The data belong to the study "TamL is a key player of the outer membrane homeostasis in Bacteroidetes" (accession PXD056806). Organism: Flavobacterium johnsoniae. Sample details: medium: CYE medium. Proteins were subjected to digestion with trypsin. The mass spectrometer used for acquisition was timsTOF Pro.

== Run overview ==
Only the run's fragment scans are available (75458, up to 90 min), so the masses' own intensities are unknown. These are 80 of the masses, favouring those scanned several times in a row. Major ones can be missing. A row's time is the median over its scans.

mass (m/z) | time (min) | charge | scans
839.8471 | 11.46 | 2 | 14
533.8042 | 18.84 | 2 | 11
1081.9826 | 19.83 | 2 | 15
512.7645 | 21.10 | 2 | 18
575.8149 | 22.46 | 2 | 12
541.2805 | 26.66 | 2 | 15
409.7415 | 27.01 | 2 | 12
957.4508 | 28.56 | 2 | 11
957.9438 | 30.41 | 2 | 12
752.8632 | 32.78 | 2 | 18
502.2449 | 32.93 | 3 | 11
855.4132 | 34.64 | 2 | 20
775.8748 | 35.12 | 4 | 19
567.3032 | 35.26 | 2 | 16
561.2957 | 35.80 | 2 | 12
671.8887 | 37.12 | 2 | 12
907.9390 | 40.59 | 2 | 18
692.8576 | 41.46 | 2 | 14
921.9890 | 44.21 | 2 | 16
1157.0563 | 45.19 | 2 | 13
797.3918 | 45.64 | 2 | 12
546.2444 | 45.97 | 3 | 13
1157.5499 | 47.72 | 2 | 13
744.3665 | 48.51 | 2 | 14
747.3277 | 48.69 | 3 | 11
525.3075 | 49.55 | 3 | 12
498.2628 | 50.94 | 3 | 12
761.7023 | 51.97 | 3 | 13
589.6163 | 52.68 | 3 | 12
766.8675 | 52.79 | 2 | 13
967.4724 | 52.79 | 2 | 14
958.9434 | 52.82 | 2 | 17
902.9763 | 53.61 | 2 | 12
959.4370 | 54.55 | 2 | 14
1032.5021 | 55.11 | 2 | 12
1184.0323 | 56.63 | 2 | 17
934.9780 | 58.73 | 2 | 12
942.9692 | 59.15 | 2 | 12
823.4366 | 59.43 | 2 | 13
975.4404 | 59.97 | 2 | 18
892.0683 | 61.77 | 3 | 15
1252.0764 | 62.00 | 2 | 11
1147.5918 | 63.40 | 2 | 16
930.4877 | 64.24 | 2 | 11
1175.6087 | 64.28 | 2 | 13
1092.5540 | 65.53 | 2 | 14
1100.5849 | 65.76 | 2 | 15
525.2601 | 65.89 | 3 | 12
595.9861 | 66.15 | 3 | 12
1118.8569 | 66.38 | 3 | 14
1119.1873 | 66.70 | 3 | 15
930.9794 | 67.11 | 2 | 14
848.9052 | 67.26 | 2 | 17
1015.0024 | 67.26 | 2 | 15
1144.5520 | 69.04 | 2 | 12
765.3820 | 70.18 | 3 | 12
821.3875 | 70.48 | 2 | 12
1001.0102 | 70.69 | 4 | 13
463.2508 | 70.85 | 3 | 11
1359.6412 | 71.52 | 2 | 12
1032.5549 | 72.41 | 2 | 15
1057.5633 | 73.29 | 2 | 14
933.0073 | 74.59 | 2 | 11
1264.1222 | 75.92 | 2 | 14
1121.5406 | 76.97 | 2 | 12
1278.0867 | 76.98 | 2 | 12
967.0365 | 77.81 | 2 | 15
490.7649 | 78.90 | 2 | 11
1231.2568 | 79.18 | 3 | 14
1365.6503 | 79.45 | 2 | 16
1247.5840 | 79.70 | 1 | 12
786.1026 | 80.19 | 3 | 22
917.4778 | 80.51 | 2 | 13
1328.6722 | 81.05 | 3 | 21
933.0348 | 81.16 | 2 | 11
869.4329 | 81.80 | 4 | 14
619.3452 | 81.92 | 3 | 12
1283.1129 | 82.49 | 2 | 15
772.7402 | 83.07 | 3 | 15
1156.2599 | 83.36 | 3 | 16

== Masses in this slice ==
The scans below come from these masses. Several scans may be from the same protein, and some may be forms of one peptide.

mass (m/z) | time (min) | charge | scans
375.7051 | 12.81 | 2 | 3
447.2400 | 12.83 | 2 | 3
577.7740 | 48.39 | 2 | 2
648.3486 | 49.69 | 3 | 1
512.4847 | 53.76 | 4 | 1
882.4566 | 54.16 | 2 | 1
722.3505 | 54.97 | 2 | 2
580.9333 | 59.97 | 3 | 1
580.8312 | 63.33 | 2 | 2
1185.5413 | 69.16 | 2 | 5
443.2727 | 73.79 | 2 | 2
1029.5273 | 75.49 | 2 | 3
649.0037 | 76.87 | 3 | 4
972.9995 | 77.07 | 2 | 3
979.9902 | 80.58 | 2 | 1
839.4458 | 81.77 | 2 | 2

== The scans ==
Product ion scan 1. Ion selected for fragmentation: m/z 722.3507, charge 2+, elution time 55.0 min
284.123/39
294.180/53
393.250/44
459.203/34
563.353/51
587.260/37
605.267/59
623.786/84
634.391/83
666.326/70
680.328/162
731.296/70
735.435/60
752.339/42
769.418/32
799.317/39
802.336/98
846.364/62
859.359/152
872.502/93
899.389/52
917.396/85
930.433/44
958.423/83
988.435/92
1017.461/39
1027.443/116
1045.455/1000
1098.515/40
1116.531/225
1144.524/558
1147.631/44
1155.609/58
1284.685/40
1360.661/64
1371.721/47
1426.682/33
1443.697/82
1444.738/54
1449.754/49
Peptide: C(+57.02)QSEAVAFYLQK
How sure: possible
Source protein: Uroporphyrinogen-III synthase (SAMN05444388_11178, A0A1M7EYF5), if the peptide is right
Fragment annotation:
- 1443.697: p
- 1155.609: y(10)
- 769.418: y(6)

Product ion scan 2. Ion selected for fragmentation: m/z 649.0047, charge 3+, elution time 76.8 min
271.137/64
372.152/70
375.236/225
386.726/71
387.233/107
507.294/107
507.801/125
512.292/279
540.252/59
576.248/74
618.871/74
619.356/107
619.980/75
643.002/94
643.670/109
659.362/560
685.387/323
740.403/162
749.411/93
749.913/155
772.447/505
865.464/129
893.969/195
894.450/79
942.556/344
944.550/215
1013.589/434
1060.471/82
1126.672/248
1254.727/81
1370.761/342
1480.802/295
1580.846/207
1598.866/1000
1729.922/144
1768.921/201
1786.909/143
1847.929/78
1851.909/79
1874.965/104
Peptide: ASGMTQDQLAGILFHSLR
How sure: confident
Source protein: Beta-lactamase domain protein (Fjoh_4881, A5FA92)
Fragment annotation:
- 1598.866: y(14)
- 659.362: y(5)
- 772.447: y(6)
- 1013.589: y(9)
- 942.556: y(8)
- 685.387: y(12)^2+
- 1480.802: y(13)-NH3
- 512.292: y(4)
- 1126.672: y(10)
- 375.236: y(3)
- 1580.846: y(14)-H2O
- 1768.921: y(16)-H2O
- 893.969: y(16)^2+
- 740.403: y(13)-H2O^2+
- 749.913: y(13)^2+ iso1
- 1729.922: y(15)
- 1786.909: y(16)
- 865.464: y(15)^2+
- 507.801: y(9)^2+ iso1
- 507.294: y(9)^2+
- 619.356: y(11)-NH3^2+
- 643.002: p-H2O^3+
- 749.411: y(13)^2+
- 1060.471: b(11)
- 1254.727: y(11)
- 576.248: b(6)
- 618.871: y(11)-H2O^2+
- 386.726: y(6)^2+
- 372.152: internal QDQ

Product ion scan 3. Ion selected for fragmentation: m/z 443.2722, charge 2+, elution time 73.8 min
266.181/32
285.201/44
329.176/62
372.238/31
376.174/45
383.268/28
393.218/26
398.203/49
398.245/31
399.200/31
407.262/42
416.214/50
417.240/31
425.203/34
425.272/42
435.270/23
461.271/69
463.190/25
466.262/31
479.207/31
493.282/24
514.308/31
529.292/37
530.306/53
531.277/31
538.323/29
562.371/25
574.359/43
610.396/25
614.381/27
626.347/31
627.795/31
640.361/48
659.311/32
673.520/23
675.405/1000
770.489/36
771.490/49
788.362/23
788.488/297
Peptide: PITLNSLK
How sure: confident
Source protein: Uroporphyrinogen-III synthase (SAMN05444388_11178, A0A1M7EYF5)
Fragment annotation:
- 675.405: y(6)
- 788.488: y(7)
- 461.271: y(4)
- 416.214: internal TLNS
- 574.359: y(5)
- 425.272: b(4)
- 407.262: b(4)-H2O
- 770.489: y(7)-H2O
- 626.347: b(6)

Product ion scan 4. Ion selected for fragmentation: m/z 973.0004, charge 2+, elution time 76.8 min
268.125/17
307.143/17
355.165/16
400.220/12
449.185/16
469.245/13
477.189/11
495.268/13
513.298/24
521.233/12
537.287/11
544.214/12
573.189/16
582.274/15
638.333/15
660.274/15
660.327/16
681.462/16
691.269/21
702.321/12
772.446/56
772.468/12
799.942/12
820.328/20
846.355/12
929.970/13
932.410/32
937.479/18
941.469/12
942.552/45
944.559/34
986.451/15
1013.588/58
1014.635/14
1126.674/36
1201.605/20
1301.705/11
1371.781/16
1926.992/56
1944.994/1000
The same neutral mass as scan 2, in a different charge state and at about the same time. Shared peaks include scan 2's y(6), y(8), y(9) and y(10).
Peptide: ASGMTQDQLAGILFHSLR
How sure: probable
Source protein: Beta-lactamase domain protein (Fjoh_4881, A5FA92)
Fragment annotation:
- 1944.994: p
- 1013.588: y(9)
- 772.446: y(6)
- 942.552: y(8)
- 1126.674: y(10)
- 932.410: b(9)
- 691.269: b(7)
- 937.479: y(17)^2+
- 495.268: y(4)-NH3
- 799.942: y(14)^2+

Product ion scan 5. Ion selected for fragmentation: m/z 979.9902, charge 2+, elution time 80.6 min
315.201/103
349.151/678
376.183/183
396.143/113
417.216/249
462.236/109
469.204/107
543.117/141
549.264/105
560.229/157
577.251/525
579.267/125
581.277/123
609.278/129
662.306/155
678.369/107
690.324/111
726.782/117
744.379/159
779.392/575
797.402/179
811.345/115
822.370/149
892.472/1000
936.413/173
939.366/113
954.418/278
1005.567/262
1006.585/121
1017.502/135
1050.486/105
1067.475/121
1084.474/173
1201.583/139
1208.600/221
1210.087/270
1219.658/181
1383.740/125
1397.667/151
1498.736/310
Peptide: NSFIDYDVLLTSEFAPK
How sure: confident
Source protein: Candidate polysaccharide-forming beta-glycosyltransferase Glycosyltransferase family 2 (Fjoh_3921, A5FCY6)
Fragment annotation:
- 892.472: y(8)
- 349.151: b(3)
- 779.392: y(7)
- 577.251: b(5)
- 954.418: b(8)
- 1005.567: y(9)
- 376.183: internal FID
- 1219.658: y(11)
- 797.402: y(14)-NH3^2+
- 936.413: b(8)-H2O
- 560.229: b(5)-NH3
- 462.236: b(4)
- 549.264: a(5)
- 1050.486: b(9)-NH3
- 315.201: y(3)

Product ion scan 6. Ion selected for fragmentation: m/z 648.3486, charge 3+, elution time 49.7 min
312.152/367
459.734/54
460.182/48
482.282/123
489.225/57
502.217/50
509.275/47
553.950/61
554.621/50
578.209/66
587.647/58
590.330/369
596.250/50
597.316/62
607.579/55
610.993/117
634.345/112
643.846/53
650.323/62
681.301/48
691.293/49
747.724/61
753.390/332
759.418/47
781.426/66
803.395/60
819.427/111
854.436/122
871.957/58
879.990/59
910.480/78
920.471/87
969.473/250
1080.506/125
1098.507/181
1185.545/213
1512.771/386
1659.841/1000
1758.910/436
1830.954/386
Peptide: IAVFGSTTQKEALDHGLR
How sure: probable
Source protein: Uroporphyrinogen-III synthase (SAMN05444388_11178, A0A1M7EYF5)
Fragment annotation:
- 1659.841: y(15)
- 1758.910: y(16)
- 1512.771: y(14)
- 482.282: y(4)
- 634.345: y(11)^2+
- 819.427: b(16)-H2O^2+
- 910.480: y(8)
- 781.426: y(7)
- 597.316: y(5)
- 553.950: y(15)^3+

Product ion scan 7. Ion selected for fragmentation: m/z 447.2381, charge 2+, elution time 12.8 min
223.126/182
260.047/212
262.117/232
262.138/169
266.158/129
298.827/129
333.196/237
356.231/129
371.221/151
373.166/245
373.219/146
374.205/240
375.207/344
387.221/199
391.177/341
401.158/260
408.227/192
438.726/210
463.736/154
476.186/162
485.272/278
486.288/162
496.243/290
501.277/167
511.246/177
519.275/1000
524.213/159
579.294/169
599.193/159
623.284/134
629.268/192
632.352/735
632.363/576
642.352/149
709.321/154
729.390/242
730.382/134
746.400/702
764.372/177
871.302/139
Peptide: FNIKEDK
How sure: confident
Source protein: Beta-lactamase domain protein (Fjoh_4881, A5FA92)
Fragment annotation:
- 519.275: y(4)
- 632.352: b(5)
- 746.400: y(6)
- 632.363: y(5)
- 375.207: b(3)
- 391.177: y(3)
- 485.272: internal NIKE
- 373.166: y(3)-H2O
- 729.390: y(6)-NH3
- 262.117: b(2)
- 438.726: p-NH3^2+
- 262.138: y(2)

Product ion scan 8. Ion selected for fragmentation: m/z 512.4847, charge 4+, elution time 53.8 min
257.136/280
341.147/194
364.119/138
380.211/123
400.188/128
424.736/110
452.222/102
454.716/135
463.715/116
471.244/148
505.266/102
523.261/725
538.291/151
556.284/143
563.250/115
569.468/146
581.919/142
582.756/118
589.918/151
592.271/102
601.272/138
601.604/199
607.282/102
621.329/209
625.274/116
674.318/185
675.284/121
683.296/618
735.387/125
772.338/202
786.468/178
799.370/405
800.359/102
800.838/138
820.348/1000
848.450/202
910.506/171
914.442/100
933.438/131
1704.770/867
Peptide: DINPNEHFFLHC(+57.02)AGGYR
How sure: probable
Source protein: Beta-lactamase domain protein (Fjoh_4881, A5FA92)
Fragment annotation:
- 820.348: b(7)
- 1704.770: y(14)
- 523.261: y(5)
- 683.296: b(6)
- 772.338: internal PNEHFF
- 341.147: internal PNE
- 674.318: b(11)-NH3^2+
- 933.438: y(8)
- 625.274: internal PNEHF
- 452.222: y(4)

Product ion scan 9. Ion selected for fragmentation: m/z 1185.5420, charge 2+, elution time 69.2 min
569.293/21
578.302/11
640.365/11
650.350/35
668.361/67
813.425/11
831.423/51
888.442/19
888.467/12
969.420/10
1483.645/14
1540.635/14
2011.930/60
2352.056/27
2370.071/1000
Peptide: ETGAPIVYGPNAAC(+57.02)EFDC(+57.02)ISAK
How sure: probable
Source protein: Beta-lactamase domain protein (Fjoh_4881, A5FA92)
Fragment annotation:
- 2370.071: p
- 668.361: b(7)
- 2011.930: y(18)
- 831.423: b(8)
- 650.350: b(7)-H2O
- 569.293: b(6)
- 888.442: b(9)
- 640.365: a(7)
- 813.425: b(8)-H2O
- 578.302: y(5)
- 969.420: y(8)

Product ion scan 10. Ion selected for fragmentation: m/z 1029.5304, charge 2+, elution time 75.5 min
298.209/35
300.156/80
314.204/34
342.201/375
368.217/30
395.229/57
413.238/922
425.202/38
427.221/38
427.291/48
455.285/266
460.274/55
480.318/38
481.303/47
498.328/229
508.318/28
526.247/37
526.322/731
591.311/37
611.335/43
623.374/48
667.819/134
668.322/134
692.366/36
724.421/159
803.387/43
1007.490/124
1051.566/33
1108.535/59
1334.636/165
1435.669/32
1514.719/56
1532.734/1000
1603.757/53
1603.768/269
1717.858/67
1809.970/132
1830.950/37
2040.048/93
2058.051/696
Peptide: IDILAPTPETPSMTMALEK
How sure: confident
Source protein: Uroporphyrinogen-III synthase (SAMN05444388_11178, A0A1M7EYF5)
Fragment annotation:
- 1532.734: y(14)
- 413.238: internal DILA
- 526.322: b(5)
- 2058.051: p
- 342.201: b(3)
- 1603.768: y(15)
- 455.285: b(4)
- 498.328: a(5)
- 1334.636: y(12)
- 724.421: b(7)
- 668.322: y(12)^2+ iso1
- 667.819: y(12)^2+
- 1007.490: y(9)
- 1108.535: y(10)
- 1514.719: y(14)-H2O
- 460.274: y(4)
- 427.291: a(4)
- 623.374: b(6)
- 425.202: internal PTPE
- 526.247: internal PTPET
- 591.311: y(5)
- 692.366: y(6)
- 314.204: a(3)
- 1051.566: b(10)
- 1435.669: y(13)

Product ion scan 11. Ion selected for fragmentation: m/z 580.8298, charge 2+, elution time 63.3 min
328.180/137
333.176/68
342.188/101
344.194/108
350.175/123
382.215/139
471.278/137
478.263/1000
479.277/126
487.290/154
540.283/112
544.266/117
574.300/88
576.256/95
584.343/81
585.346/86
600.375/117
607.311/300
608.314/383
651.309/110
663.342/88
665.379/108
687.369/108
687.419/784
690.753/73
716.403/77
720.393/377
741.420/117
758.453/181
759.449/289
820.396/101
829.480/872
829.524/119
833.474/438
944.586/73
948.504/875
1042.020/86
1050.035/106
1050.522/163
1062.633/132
Peptide: SMIAASILQAR
How sure: probable
Also possible: VIDLIEPYAK, unlikely
Different peptides fit this precursor.
Source protein: Beta-lactamase domain protein (Fjoh_4881, A5FA92)
Fragment annotation (first sequence):
- 829.480: y(8)
- 687.419: y(6)
- 758.453: y(7)
- 487.290: y(4)
- 600.375: y(5)
- 741.420: y(7)-NH3

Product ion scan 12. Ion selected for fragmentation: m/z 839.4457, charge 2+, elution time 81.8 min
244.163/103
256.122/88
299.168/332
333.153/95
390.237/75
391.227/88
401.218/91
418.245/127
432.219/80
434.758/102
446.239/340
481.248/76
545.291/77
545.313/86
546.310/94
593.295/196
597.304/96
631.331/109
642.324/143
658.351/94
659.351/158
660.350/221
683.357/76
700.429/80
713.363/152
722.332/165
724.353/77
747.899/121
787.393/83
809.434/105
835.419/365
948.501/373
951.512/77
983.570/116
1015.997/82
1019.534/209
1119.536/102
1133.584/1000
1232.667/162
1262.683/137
Peptide: ALNFVNALLESDFPK
How sure: confident
Source protein: Uncharacterized protein (Fjoh_4154, A5FCA6)
Fragment annotation:
- 1133.584: y(10)
- 948.501: y(8)
- 835.419: y(7)
- 446.239: b(4)
- 299.168: b(3)
- 1019.534: y(9)
- 593.295: y(5)
- 722.332: y(6)
- 1232.667: y(11)
- 659.351: b(6)
- 713.363: b(7)-NH3
- 642.324: b(6)-NH3
- 418.245: a(4)
- 244.163: y(2)
- 391.227: y(3)
- 545.313: b(5)

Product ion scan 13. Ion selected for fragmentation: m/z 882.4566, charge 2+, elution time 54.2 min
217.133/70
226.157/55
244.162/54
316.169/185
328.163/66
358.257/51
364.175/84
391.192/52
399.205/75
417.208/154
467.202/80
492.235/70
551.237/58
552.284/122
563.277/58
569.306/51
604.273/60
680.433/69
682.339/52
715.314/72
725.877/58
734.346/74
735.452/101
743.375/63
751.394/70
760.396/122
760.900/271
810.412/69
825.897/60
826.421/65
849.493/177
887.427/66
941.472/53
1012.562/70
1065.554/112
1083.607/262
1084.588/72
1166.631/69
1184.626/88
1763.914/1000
Peptide: IMATYTAYNGHAILPK
How sure: confident
Source protein: Glycosidase (Fjoh_0171, A5FNK7)
Fragment annotation:
- 1763.914: p
- 1083.607: y(10)
- 316.169: b(3)
- 849.493: y(8)
- 417.208: b(4)
- 760.396: y(14)^2+
- 735.452: y(7)
- 1184.626: y(11)
- 399.205: b(4)-H2O
- 734.346: b(7)-H2O
- 217.133: a(2)
- 751.394: y(14)-H2O^2+
- 1012.562: y(9)
- 1166.631: y(11)-H2O
- 226.157: y(2)-H2O
- 244.162: y(2)

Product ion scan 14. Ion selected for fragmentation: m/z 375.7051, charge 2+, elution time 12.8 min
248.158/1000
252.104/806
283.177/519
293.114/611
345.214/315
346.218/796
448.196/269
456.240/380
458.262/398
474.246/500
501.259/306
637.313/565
Peptide: LTNSSTK
How sure: possible
Source protein: O-antigen ligase-related domain-containing protein (BKM63_16315, A0A1J7CFY3), if the peptide is right
Fragment annotation:
- 248.158: y(2)
- 637.313: y(6)

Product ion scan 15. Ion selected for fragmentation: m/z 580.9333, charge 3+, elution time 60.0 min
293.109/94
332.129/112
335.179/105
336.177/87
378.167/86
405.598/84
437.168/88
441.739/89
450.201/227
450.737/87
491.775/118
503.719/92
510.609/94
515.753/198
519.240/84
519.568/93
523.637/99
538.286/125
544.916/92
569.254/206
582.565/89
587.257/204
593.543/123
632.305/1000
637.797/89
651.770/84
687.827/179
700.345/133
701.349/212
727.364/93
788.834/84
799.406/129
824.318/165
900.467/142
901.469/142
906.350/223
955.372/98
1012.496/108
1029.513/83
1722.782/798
Peptide: QGYESFETVLHN(+0.98)GMK
How sure: confident
Source protein: Beta-lactamase domain protein (Fjoh_4881, A5FA92)
Fragment annotation:
- 632.305: y(11)^2+
- 450.201: y(4)
- 587.257: y(5)
- 687.827: y(12)-H2O^2+
- 824.318: b(7)-NH3
- 900.467: y(8)
- 901.469: y(8) iso1
- 700.345: y(6)
- 799.406: y(7)
- 332.129: b(3)-NH3
- 1012.496: y(9)-NH3
- 335.179: y(3)
- 637.797: b(11)-NH3^2+
- 437.168: internal GYES
- 450.737: y(8)^2+
- 378.167: internal FET
- 519.240: y(13)^3+
- 788.834: b(14)-H2O^2+
- 1029.513: y(9)

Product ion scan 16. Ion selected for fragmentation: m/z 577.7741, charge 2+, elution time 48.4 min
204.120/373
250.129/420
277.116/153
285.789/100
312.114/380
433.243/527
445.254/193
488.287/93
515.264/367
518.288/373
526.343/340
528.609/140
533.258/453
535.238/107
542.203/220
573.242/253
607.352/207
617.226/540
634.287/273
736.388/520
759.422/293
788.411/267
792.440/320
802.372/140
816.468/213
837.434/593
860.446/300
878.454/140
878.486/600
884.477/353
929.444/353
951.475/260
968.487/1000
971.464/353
Peptide: ADMTEAEFIK
How sure: probable
Source protein: Beta-lactamase domain protein (Fjoh_4881, A5FA92)
Fragment annotation:
- 968.487: y(8)
- 837.434: y(7)
- 736.388: y(6)
- 533.258: y(9)-H2O^2+
- 518.288: y(4)-H2O
- 607.352: y(5)

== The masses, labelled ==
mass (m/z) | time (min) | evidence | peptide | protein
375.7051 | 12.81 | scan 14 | LTNSSTK (uncertain) | O-antigen ligase-related domain-containing protein (A0A1J7CFY3), if the peptide is right
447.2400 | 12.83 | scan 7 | FNIKEDK | Beta-lactamase domain protein (A5FA92)
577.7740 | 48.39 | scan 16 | ADMTEAEFIK | Beta-lactamase domain protein (A5FA92)
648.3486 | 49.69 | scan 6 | IAVFGSTTQKEALDHGLR | Uroporphyrinogen-III synthase (A0A1M7EYF5)
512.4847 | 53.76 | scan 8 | DINPNEHFFLHC(+57.02)AGGYR | Beta-lactamase domain protein (A5FA92)
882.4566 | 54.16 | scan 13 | IMATYTAYNGHAILPK | Glycosidase (A5FNK7)
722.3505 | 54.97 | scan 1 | C(+57.02)QSEAVAFYLQK (uncertain) | Uroporphyrinogen-III synthase (A0A1M7EYF5), if the peptide is right
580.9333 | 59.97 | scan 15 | QGYESFETVLHN(+0.98)GMK | Beta-lactamase domain protein (A5FA92)
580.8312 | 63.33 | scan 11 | SMIAASILQAR | Beta-lactamase domain protein (A5FA92)
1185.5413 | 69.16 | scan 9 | ETGAPIVYGPNAAC(+57.02)EFDC(+57.02)ISAK | Beta-lactamase domain protein (A5FA92)
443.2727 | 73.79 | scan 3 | PITLNSLK | Uroporphyrinogen-III synthase (A0A1M7EYF5)
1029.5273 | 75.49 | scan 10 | IDILAPTPETPSMTMALEK | Uroporphyrinogen-III synthase (A0A1M7EYF5)
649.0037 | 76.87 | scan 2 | ASGMTQDQLAGILFHSLR | Beta-lactamase domain protein (A5FA92)
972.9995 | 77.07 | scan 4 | ASGMTQDQLAGILFHSLR | Beta-lactamase domain protein (A5FA92)
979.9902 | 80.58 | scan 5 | NSFIDYDVLLTSEFAPK | Candidate polysaccharide-forming beta-glycosyltransferase Glycosyltransferase family 2 (A5FCY6)
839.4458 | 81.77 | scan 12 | ALNFVNALLESDFPK | Uncharacterized protein (A5FCA6)

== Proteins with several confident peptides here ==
- Scans 2, 4, 7, 8, 9, 11, 15 and 16: 7 peptides of Beta-lactamase domain protein (Fjoh_4881, A5FA92). These scans cover residues 69-90, 149-166, 212-221, 243-257, 373-379 and 411-438 of its 471 residues.
- Scans 3, 6 and 10: 3 peptides of Uroporphyrinogen-III synthase (SAMN05444388_11178, A0A1M7EYF5). These scans cover residues 145-152 and 204-240 of its 249 residues. Scan 1 may belong here too.